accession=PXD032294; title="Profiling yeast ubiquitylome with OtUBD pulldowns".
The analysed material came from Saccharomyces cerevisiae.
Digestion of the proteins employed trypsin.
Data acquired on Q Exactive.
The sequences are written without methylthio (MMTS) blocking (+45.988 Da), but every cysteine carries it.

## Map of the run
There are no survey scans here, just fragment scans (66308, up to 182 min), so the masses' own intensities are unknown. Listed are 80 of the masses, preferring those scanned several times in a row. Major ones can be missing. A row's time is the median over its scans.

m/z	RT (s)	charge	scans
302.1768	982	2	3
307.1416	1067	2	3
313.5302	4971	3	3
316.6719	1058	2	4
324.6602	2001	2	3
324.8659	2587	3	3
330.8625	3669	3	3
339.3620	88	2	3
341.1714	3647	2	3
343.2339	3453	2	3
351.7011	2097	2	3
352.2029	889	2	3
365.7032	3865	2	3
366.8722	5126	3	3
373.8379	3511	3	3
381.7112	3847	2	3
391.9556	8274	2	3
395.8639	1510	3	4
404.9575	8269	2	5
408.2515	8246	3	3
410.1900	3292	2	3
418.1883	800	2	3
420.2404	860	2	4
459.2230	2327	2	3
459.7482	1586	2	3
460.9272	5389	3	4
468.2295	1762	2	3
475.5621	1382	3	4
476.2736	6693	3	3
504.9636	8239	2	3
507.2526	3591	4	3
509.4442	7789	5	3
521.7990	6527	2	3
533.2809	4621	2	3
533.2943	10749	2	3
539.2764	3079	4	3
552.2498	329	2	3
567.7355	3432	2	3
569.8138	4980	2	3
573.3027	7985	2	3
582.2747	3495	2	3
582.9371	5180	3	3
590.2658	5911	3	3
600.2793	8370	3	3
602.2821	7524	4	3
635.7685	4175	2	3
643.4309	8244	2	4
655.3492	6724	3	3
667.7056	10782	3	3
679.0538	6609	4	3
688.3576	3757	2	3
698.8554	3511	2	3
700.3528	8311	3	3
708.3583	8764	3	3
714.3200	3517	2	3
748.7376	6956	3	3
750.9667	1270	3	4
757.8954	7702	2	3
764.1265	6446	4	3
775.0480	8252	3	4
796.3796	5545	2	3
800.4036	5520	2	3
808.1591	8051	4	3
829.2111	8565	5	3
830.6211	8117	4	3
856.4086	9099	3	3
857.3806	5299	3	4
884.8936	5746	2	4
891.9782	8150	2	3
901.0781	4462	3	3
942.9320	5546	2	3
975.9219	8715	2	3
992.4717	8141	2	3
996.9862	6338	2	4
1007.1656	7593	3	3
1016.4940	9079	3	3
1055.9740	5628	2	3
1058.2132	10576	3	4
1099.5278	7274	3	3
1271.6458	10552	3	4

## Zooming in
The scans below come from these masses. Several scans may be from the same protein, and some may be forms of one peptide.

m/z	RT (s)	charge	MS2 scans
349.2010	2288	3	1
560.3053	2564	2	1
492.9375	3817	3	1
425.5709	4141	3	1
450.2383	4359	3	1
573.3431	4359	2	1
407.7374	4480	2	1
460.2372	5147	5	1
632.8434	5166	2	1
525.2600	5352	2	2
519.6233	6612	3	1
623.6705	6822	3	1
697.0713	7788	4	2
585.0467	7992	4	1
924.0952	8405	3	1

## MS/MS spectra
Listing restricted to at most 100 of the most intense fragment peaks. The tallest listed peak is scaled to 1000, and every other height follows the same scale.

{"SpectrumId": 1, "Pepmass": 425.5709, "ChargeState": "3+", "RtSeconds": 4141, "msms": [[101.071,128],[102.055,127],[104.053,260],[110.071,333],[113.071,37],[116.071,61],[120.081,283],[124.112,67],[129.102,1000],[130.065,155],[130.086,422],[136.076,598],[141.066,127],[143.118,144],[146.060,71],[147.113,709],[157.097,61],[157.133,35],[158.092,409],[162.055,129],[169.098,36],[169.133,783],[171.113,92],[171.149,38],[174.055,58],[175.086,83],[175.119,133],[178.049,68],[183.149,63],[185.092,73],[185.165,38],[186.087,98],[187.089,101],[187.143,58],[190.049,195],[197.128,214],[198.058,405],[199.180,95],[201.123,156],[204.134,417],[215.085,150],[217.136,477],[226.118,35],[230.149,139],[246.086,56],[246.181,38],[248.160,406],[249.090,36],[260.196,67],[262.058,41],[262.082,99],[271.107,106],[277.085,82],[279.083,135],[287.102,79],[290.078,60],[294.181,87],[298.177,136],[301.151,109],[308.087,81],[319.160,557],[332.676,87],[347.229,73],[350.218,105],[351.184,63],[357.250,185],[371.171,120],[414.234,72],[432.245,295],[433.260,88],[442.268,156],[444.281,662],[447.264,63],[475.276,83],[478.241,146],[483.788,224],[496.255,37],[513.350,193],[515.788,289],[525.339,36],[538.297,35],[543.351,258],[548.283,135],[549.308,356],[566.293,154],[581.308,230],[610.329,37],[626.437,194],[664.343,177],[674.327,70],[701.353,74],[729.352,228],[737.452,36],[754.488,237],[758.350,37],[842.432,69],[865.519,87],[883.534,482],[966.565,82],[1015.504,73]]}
First choice: IMM[+15.9949]EQLRPLK
Certainty: near certain, 99%
From: Protein GCN20 (GCN20, P43535)
Fragment ions:
ion	m/z
y1	147.113
y2	260.196
y3	357.250
y4	513.350
y5	626.437
y6	754.488
y7	883.534
y7^2	442.268
y8^2	515.788
y9^2	581.308
b8	1015.504
y1-H2O	129.102
y1-NH3	130.086
y7-H2O	865.519
y8-CH4SO	966.565
y8-CH4SO^2	483.788
y9-CH4SO^2	549.308
a2	217.136
imm Q	101.071
imm E	102.055
imm M	104.053

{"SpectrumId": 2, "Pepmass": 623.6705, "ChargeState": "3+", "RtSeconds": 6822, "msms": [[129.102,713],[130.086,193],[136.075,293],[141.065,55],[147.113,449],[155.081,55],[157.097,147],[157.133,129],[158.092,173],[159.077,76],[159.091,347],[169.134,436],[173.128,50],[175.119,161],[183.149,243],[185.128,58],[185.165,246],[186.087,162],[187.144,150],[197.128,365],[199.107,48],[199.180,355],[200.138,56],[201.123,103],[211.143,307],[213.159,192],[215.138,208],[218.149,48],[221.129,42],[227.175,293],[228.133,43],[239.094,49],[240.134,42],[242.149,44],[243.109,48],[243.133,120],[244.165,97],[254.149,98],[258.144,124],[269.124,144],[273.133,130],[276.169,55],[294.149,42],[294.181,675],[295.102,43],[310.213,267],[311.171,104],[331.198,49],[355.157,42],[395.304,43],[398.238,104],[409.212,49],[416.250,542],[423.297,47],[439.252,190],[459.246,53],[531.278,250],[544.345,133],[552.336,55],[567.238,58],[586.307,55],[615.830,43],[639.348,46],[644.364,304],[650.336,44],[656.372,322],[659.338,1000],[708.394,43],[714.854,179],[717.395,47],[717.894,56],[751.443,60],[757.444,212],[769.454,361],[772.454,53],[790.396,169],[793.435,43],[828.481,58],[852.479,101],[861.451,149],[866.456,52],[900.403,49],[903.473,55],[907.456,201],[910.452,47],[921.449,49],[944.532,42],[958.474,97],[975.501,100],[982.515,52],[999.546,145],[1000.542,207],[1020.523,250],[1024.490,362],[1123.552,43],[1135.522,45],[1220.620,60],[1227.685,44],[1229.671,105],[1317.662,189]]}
First choice: LPVLEPPEQDKTIDFK
Certainty: near certain, 99%
From: Protein GCN20 (GCN20, P43535)
Fragment ions:
ion	m/z
y1	147.113
y2	294.181
y3	409.212
y6	751.443
y7	866.456
y9	1123.552
y10	1220.620
y11	1317.662
y11^2	659.338
b2	211.143
b3	310.213
b4	423.297
b5	552.336
y1-H2O	129.102
y1-NH3	130.086
y2-H2O	276.169
y11-H2O^2	650.336
y12-H2O^2	714.854
a2	183.149
internal PVLE	439.252
internal PPEQD	567.238

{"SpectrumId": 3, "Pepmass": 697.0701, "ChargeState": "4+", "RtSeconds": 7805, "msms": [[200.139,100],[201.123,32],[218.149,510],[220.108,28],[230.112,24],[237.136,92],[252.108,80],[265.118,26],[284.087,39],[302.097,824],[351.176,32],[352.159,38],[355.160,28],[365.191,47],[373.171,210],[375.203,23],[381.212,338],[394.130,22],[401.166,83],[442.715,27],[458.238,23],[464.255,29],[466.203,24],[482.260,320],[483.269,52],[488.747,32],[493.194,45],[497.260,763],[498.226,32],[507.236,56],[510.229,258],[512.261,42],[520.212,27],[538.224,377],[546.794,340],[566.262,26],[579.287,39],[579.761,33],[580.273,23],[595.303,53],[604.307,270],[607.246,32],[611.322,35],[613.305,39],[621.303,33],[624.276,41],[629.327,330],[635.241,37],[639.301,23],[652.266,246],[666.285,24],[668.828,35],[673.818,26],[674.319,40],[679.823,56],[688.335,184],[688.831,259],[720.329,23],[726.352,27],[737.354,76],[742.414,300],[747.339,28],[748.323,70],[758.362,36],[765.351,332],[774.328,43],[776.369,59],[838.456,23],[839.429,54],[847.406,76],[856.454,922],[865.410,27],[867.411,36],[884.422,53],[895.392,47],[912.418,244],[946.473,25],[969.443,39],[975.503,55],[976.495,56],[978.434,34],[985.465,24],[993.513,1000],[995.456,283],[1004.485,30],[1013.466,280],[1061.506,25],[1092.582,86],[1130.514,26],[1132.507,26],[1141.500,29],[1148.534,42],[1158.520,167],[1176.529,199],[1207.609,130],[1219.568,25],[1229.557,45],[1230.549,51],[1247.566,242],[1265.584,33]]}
First choice: IGYFTQHHVDSM[+15.9949]DLTTSAVDWMSK
Certainty: toss-up, 60%
Also possible: another sequence or form (toss-up, 40%)
From: Protein GCN20 (GCN20, P43535), if the peptide is right
Fragment ions:
ion	m/z
y3	365.191
y5	666.285
y6	765.351
b7	847.406
b13^2	774.328
b18^3	674.319
y6-H2O	747.339
y6-NH3	748.323

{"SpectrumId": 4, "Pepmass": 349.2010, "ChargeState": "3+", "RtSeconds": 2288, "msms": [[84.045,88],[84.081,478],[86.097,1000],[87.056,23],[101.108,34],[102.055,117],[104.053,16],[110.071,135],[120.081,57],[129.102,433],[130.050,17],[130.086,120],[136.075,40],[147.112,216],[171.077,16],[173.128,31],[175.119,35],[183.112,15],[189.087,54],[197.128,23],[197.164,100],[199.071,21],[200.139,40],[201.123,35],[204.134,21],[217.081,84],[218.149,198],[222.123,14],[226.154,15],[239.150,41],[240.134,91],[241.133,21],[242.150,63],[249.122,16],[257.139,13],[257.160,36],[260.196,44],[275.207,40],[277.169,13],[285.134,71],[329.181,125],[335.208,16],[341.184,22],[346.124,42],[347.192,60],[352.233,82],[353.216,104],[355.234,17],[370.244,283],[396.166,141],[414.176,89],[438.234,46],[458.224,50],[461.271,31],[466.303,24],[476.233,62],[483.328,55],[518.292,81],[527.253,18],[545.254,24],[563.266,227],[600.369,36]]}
First choice: KQLLSEEAK
Certainty: near certain, 99%
From: Protein GCN20 (GCN20, P43535)
Fragment ions:
ion	m/z
y1	147.112
y2	218.149
y3	347.192
y4	476.233
y5	563.266
b2	257.160
b3	370.244
b4	483.328
y1-H2O	129.102
y1-NH3	130.086
y2-H2O	200.139
y2-NH3	201.123
y3-H2O	329.181
y4-H2O	458.224
y5-H2O	545.254
b2-H2O	239.150
b2-NH3	240.134
b2-H2O^2	120.081
b3-H2O	352.233
b3-NH3	353.216
b4-NH3	466.303
b5-NH3^2	277.169
a1	101.108
internal SE-CO	189.087
internal SE-H2O	199.071
internal SE	217.081
internal QL	242.150
internal SEE	346.124
internal QLL	355.234
imm E-H2O	84.045
imm K-NH3	84.081
imm L/I	86.097
imm E	102.055

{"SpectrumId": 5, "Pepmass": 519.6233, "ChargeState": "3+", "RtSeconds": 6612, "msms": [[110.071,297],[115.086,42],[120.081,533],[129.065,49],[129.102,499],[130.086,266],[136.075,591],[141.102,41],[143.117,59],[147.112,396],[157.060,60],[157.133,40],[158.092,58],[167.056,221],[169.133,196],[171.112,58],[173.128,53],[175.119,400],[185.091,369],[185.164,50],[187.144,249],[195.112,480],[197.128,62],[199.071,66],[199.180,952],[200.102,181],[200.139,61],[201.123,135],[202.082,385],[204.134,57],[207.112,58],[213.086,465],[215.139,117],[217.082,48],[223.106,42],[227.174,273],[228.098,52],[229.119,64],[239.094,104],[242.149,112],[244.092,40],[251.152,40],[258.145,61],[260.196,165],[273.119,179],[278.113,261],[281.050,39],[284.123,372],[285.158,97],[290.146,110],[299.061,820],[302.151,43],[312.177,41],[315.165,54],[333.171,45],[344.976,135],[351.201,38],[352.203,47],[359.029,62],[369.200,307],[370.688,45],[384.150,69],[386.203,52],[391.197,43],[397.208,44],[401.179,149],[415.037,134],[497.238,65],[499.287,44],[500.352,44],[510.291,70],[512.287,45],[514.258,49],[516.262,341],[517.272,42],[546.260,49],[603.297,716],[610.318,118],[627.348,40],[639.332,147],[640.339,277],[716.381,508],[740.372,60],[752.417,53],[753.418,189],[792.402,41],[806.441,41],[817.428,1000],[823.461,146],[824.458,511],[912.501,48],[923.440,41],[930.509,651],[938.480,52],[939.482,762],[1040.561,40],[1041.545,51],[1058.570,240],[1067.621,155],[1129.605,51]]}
First choice: ILSNAQLTLSFGHR
Certainty: near certain, 99%
From: Protein GCN20 (GCN20, P43535)
Fragment ions:
ion	m/z
y1	175.119
y2	312.177
y3	369.200
y4	516.262
y5	603.297
y5^2	302.151
y6	716.381
y7	817.428
y8	930.509
y9	1058.570
y10	1129.605
b2	227.174
b5	499.287
b6	627.348
y1-NH3	158.092
y8-H2O	912.501
y9-H2O	1040.561
y9-NH3	1041.545
b6-NH3	610.318
b8-H2O	823.461
b8-NH3	824.458
a2	199.180
internal LS-CO	173.128
internal LT-CO	187.144
internal LT-H2O	197.128
internal AQ	200.102
internal LS	201.123
internal SN	202.082
internal LT	215.139
internal QL	242.149
internal SNA	273.119
internal LSN	315.165
internal LSNA	386.203
internal SNAQ	401.179
imm H	110.071
imm F	120.081

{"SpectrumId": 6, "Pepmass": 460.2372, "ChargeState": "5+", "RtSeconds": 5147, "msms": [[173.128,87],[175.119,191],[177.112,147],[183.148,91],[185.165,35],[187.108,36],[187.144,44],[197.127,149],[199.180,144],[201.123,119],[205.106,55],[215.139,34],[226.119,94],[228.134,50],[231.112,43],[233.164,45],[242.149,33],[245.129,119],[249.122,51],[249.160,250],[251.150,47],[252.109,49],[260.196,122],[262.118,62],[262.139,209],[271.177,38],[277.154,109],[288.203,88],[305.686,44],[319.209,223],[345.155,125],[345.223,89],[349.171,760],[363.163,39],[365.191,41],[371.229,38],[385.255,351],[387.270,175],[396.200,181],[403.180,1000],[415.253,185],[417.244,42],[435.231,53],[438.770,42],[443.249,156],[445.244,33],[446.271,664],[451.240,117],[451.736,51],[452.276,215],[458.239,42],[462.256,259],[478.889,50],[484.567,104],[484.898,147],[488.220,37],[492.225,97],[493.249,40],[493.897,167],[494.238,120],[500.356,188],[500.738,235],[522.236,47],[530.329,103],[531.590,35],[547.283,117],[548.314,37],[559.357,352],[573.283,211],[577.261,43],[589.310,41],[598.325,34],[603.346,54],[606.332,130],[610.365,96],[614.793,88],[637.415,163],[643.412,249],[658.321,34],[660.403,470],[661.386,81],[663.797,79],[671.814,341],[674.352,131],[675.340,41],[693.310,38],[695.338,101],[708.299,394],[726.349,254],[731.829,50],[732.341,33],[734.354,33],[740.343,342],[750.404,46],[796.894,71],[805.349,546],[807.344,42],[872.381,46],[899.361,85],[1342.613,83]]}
First choice: KLDNEREDLDNHLIQISDK via the M+2 peak
Certainty: likely, 80%
Also possible: another sequence or form (long shot, 20%)
From: Protein GCN20 (GCN20, P43535), if the peptide is right
Fragment ions:
ion	m/z
y2	262.139
y3	349.171
y4	462.256
b8^2	500.738
b10^2	614.793
b11	1342.613
b11^2	671.814
b12^2	740.343
b12^3	493.897
b13^3	531.590
y5-NH3	573.283
b8-NH3^2	492.225
b12-NH3^2	731.829
internal NHL	365.191

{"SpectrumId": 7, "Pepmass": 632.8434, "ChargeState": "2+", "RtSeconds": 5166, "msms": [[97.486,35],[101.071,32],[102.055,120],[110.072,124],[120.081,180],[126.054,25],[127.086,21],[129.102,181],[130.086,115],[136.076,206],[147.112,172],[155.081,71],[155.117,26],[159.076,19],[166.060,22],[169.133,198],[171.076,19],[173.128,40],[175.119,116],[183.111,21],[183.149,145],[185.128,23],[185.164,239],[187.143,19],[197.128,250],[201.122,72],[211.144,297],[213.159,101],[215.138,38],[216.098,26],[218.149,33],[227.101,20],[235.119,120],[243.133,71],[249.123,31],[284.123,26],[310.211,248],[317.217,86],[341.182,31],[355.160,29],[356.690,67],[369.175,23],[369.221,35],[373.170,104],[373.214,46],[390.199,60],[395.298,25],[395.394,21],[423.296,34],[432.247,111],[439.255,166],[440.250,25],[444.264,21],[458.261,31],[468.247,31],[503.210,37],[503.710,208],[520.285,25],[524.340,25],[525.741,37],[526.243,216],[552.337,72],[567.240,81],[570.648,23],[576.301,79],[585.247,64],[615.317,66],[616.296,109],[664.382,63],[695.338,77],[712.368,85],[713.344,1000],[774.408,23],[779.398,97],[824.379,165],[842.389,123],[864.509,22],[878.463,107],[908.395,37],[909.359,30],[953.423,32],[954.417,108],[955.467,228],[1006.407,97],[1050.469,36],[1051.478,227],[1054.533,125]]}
Against scan 2, the neutral mass is about 604.32 Da lighter. Recurring here: scan 2's b2, b3, b4, b5 and y1. Shifted by that mass: that scan's y10 to 616.296 (y5 here), y11 to 713.344 (y6 here).
First choice: LPVLEPPEQDK
Certainty: near certain, 99%
From: Protein GCN20 (GCN20, P43535)
Fragment ions:
ion	m/z
y1	147.112
y3	390.199
y5	616.296
y6	713.344
y7	842.389
y8	955.467
y9	1054.533
y10^2	576.301
b2	211.144
b3	310.211
b4	423.296
b5	552.337
y1-H2O	129.102
y1-NH3	130.086
y3-NH3	373.170
y6-H2O	695.338
y7-H2O	824.379
a2	183.149
a4	395.298
a5	524.340
internal PEQ	355.160
internal PVLE	439.255
internal PPEQD	567.240
imm Q	101.071
imm E	102.055

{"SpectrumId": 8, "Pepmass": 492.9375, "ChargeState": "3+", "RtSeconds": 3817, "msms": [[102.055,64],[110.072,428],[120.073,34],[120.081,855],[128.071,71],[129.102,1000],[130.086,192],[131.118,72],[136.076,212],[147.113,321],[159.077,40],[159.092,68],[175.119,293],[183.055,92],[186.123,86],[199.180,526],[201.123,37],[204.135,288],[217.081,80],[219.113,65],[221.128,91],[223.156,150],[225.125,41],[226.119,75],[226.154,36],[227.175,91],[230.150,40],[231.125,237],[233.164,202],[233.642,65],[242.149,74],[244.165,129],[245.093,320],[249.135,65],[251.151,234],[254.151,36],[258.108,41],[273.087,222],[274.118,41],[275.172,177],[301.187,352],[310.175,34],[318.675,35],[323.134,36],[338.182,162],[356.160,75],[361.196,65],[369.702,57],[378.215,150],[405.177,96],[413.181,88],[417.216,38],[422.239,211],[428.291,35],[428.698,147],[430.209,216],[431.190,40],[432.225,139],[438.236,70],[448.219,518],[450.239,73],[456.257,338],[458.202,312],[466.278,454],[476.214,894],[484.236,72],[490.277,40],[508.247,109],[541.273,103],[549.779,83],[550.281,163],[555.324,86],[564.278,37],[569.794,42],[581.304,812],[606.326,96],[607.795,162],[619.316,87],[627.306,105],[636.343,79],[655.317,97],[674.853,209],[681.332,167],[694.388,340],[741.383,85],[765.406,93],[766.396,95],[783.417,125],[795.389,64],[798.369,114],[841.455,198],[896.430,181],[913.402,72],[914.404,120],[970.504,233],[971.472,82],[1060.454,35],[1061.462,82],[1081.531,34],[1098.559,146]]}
First choice: KHLQEFIDKYR
Certainty: near certain, 99%
From: Protein GCN20 (GCN20, P43535)
Fragment ions:
ion	m/z
y1	175.119
y2	338.182
y3	466.278
y3^2	233.642
y4	581.304
y5	694.388
y6	841.455
y7	970.504
y8	1098.559
y8^2	549.779
y9^2	606.326
y10^2	674.853
y10^3	450.239
b4^2	254.151
b5	636.343
b5^2	318.675
b6	783.417
y3-NH3^2	225.125
y4-NH3	564.278
y8-NH3	1081.531
y8-NH3^2	541.273
b2-NH3	249.135
b4-NH3	490.277
b5-NH3	619.316
b6-H2O	765.406
b6-NH3	766.396
internal QEF	405.177
imm E	102.055
imm H	110.072
imm F	120.081
imm Y	136.076

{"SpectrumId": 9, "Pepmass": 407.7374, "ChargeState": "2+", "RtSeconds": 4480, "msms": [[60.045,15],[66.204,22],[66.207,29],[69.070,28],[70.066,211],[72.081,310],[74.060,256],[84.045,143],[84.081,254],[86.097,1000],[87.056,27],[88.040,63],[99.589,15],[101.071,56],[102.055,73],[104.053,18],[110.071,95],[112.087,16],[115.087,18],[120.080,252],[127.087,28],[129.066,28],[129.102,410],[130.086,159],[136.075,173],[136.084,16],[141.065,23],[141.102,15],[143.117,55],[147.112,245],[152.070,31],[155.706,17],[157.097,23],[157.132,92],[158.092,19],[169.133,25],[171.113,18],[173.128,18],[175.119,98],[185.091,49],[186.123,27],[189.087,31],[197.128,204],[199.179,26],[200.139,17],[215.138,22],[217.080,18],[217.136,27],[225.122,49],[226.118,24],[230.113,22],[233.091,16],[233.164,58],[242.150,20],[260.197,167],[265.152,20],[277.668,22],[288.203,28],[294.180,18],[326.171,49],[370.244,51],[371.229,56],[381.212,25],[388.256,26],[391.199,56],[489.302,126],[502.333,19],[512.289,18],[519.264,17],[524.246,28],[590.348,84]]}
First choice: [-17.0265]-QLTTQLK
Certainty: near certain, 99%
From: Protein GCN20 (GCN20, P43535)
Fragment ions:
ion	m/z
y1	147.112
y2	260.197
y3	388.256
y4	489.302
y5	590.348
b2	225.122
b3	326.171
y1-H2O	129.102
y1-NH3	130.086
y3-H2O	370.244
y3-NH3	371.229
a1	84.045
a2	197.128
imm T	74.060
imm K-NH3	84.081
imm L/I	86.097
imm Q	101.071

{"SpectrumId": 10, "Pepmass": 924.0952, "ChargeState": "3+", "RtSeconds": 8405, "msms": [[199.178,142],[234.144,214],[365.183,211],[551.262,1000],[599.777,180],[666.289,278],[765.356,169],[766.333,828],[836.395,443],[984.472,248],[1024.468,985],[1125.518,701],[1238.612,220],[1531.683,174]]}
First choice: IGYFTQHHVDSMDLTTSAVDWMSK via the M+1 peak
Certainty: very likely, 90%
From: Protein GCN20 (GCN20, P43535)
Fragment ions:
ion	m/z
y2	234.144
y3	365.183
y4	551.262
y5	666.289
y6	765.356
y7	836.395
y9	1024.468
y10	1125.518
y11	1238.612
b8	984.472
b10^2	599.777
b13^2	766.333

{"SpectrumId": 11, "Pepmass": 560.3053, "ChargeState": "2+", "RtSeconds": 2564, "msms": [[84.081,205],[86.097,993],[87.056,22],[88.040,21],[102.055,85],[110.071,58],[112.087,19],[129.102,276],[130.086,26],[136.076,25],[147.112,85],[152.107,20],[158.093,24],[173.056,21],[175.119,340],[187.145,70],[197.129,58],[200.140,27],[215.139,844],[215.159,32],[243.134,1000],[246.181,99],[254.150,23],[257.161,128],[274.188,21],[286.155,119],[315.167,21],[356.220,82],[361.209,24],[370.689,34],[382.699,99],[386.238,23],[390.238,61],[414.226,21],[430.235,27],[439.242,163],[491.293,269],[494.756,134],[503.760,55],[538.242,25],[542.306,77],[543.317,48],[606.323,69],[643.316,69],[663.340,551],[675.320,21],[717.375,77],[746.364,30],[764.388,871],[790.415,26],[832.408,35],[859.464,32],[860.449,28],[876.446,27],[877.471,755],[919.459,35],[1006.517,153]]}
First choice: LELTGDTSKR
Certainty: near certain, 99%
From: Protein GCN20 (GCN20, P43535)
Fragment ions:
ion	m/z
y1	175.119
y4	491.293
y5	606.323
y6	663.340
y7	764.388
y7^2	382.699
y8	877.471
y8^2	439.242
y9	1006.517
y9^2	503.760
b2	243.134
b3	356.220
y1-NH3	158.093
y8-H2O	859.464
y8-NH3	860.449
y8-H2O^2	430.235
y9-H2O^2	494.756
a2	215.139
internal GD	173.056
imm K-NH3	84.081
imm L/I	86.097
imm D	88.040
imm E	102.055
imm R-NH3	112.087

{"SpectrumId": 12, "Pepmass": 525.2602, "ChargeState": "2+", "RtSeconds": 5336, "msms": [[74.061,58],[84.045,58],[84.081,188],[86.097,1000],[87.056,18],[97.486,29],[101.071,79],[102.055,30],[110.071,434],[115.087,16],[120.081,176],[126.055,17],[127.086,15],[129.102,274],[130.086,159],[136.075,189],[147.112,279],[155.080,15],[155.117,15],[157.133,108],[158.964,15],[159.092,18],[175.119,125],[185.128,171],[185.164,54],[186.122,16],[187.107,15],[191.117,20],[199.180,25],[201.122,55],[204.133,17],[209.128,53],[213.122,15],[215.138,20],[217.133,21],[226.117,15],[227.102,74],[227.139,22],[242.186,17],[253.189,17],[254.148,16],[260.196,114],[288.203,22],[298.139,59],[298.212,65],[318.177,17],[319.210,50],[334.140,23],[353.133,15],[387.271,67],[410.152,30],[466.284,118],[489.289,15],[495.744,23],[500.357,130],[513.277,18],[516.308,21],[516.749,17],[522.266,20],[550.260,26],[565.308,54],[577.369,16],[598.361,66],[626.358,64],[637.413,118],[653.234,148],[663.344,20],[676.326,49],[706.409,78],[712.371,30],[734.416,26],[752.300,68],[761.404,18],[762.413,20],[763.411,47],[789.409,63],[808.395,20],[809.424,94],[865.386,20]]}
First choice: IALVGAN[+0.9840]GCGK
Certainty: very likely, 95%
From: Protein GCN20 (GCN20, P43535)
Fragment ions:
ion	m/z
y1	147.112
y2	204.133
y3	353.133
y4	410.152
y7	653.234
y8	752.300
y9	865.386
b2	185.128
b3	298.212
y1-H2O	129.102
y1-NH3	130.086
y2-H2O	186.122
y2-NH3	187.107
a2	157.133
p-NH3^2	516.749
imm K-NH3	84.081
imm L/I	86.097

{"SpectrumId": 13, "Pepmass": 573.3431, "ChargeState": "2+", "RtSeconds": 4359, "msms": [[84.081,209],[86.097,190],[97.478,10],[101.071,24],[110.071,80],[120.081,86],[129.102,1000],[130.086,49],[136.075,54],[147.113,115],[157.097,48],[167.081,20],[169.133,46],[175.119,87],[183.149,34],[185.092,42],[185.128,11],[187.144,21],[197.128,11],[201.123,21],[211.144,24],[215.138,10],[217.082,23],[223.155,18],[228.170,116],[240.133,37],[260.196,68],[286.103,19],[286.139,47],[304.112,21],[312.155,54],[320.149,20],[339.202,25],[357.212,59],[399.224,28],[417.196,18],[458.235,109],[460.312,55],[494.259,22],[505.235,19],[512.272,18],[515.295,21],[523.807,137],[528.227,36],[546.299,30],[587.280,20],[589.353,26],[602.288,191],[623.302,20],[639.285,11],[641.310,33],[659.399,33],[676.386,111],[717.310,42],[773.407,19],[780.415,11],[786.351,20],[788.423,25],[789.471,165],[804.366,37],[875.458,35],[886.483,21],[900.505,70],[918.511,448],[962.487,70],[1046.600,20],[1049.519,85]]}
First choice: VKELSESILK
Certainty: near certain, 99%
From: Protein GCN20 (GCN20, P43535)
Fragment ions:
ion	m/z
y1	147.113
y2	260.196
y4	460.312
y5	589.353
y6	676.386
y7	789.471
y8	918.511
y9	1046.600
y9^2	523.807
b2	228.170
b3	357.212
b7	773.407
b8	886.483
y1-H2O	129.102
y1-NH3	130.086
y8-H2O	900.505
y9-NH3^2	515.295
b2-NH3	211.144
b3-H2O	339.202
internal SES-H2O	286.103
internal SES	304.112
internal LSES	417.196
imm K-NH3	84.081
imm L/I	86.097

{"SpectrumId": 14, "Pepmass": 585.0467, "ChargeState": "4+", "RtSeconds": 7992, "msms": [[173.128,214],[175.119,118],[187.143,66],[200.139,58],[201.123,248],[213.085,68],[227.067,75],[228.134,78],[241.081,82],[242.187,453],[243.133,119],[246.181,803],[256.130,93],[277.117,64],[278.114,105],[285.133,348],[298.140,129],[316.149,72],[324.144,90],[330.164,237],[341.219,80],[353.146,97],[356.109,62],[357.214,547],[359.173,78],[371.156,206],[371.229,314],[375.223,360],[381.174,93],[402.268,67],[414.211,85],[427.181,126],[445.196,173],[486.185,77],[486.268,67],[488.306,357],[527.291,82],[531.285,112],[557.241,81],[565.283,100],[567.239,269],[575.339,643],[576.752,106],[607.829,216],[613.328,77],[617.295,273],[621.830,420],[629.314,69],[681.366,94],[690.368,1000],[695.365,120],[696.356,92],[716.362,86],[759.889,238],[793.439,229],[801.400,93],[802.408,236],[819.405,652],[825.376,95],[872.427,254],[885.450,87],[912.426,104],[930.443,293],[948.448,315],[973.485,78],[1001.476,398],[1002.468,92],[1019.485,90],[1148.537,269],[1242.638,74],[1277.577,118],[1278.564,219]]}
First choice: LKEMDVLRQEFEEDSLEVK
Certainty: near certain, 99%
From: Protein GCN20 (GCN20, P43535)
Fragment ions:
ion	m/z
y2	246.181
y3	375.223
y4	488.306
y5	575.339
y6	690.368
y7	819.405
y8	948.448
b2	242.187
b3	371.229
b5	617.295
b6	716.362
b10	1242.638
b10^2	621.830
b11^2	695.365
b12^2	759.889
y3-H2O	357.214
y7-H2O	801.400
y8-H2O	930.443
y13-H2O^2	802.408
internal SL-CO	173.128
internal SL	201.123
internal LE	243.133
internal EF	277.117
internal DSL-H2O	298.140
internal DSL	316.149
internal SLE	330.164
internal RQE	414.211
internal EDSL	445.196
internal LRQE	527.291

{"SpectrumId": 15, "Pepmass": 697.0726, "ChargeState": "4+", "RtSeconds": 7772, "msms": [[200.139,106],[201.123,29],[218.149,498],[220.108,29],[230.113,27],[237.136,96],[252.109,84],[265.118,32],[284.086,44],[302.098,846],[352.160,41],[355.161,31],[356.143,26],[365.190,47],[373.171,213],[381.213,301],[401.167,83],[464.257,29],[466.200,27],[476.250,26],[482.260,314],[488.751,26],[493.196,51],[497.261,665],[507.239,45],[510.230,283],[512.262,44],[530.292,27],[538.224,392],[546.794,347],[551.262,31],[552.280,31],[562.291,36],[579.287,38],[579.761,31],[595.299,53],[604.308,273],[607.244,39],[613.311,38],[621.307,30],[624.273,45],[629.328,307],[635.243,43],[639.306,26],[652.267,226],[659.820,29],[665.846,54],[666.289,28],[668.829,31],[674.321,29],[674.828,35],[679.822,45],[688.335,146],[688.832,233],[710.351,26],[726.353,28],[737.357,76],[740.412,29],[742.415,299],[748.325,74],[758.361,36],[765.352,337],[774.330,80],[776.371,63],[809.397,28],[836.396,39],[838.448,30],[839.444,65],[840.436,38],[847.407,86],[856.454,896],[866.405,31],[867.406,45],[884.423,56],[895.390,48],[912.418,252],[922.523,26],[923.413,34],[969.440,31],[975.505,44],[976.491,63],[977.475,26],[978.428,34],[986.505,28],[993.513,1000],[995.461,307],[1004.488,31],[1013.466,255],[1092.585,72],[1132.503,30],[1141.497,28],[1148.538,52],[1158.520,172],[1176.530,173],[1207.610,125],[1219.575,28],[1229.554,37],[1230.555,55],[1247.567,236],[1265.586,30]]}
First choice: IGYFTQHHVDSM[+15.9949]DLTTSAVDWMSK
Certainty: very likely, 90%
From: Protein GCN20 (GCN20, P43535)
Fragment ions:
ion	m/z
y3	365.190
y4	551.262
y5	666.289
y6	765.352
y7	836.396
y8	923.413
b6	710.351
b7	847.407
b13^2	774.330
y6-NH3	748.325

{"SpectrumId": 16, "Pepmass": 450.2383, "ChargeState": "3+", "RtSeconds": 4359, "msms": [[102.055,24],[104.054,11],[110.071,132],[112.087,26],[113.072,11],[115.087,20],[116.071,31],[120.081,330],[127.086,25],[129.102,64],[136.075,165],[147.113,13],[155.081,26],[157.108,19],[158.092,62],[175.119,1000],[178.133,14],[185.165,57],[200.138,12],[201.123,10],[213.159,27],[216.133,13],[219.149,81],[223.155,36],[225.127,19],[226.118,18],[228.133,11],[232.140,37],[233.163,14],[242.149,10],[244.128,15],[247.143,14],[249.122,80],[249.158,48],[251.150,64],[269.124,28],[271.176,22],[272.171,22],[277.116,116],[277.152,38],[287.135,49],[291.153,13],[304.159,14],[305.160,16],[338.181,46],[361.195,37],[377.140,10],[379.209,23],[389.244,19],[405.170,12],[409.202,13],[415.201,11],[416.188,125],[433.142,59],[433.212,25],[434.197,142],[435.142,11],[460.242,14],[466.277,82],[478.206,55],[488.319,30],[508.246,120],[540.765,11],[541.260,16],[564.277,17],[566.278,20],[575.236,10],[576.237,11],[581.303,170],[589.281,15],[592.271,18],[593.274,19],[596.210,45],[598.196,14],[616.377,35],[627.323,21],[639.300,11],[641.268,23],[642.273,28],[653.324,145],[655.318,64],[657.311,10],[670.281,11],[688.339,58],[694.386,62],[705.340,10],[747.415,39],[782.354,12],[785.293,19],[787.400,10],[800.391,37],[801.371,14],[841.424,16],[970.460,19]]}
Compared with scan 8, this peptide measures about 128.10 Da lighter. Shared peaks include that scan's y1, y2, y3, y4 and y5. Shifted by that mass: that scan's b5 to 508.246 (b4 here), b6 to 655.318 (b5 here).
First choice: HLQEFIDKYR
Certainty: near certain, 99%
From: Protein GCN20 (GCN20, P43535)
Fragment ions:
ion	m/z
y1	175.119
y2	338.181
y3	466.277
y4	581.303
y4^2	291.153
y5	694.386
b2	251.150
b3	379.209
b4	508.246
b5	655.318
y1-H2O	157.108
y1-NH3	158.092
y3-NH3^2	225.127
y4-NH3	564.277
b3-H2O	361.195
b7-H2O^2	433.212
a2	223.155
a5	627.323
internal DK-CO	216.133
internal LQ	242.149
internal DK	244.128
internal EF-CO	249.122
internal EF	277.116
imm E	102.055
imm H	110.071
imm R-NH3	112.087
imm F	120.081
imm Y	136.075

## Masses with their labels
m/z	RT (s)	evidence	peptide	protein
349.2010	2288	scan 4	KQLLSEEAK	GCN20
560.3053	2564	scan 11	LELTGDTSKR	GCN20
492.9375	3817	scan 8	KHLQEFIDKYR	GCN20
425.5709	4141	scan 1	IMM[+15.9949]EQLRPLK	GCN20
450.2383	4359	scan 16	HLQEFIDKYR	GCN20
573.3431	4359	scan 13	VKELSESILK	GCN20
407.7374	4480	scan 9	[-17.0265]-QLTTQLK	GCN20
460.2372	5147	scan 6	KLDNEREDLDNHLIQISDK via the M+2 peak (uncertain)	GCN20, if the peptide is right
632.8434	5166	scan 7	LPVLEPPEQDK	GCN20
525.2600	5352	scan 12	IALVGAN[+0.9840]GCGK	GCN20
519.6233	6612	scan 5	ILSNAQLTLSFGHR	GCN20
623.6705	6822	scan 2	LPVLEPPEQDKTIDFK	GCN20
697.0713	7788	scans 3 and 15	IGYFTQHHVDSM[+15.9949]DLTTSAVDWMSK	GCN20
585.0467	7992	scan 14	LKEMDVLRQEFEEDSLEVK	GCN20
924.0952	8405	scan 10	IGYFTQHHVDSMDLTTSAVDWMSK via the M+1 peak	GCN20

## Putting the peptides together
- Scans 1, 2, 4, 5, 7, 8, 9, 10, 11, 12, 13, 14, 15 and 16: 13 peptides of Protein GCN20 (GCN20, P43535). These scans cover residues 66-82, 88-97, 214-227, 284-292, 297-315, 476-486, 505-520, 561-571, 577-586 and 597-620 of its 752 residues. Scans 3 and 6 may belong here too.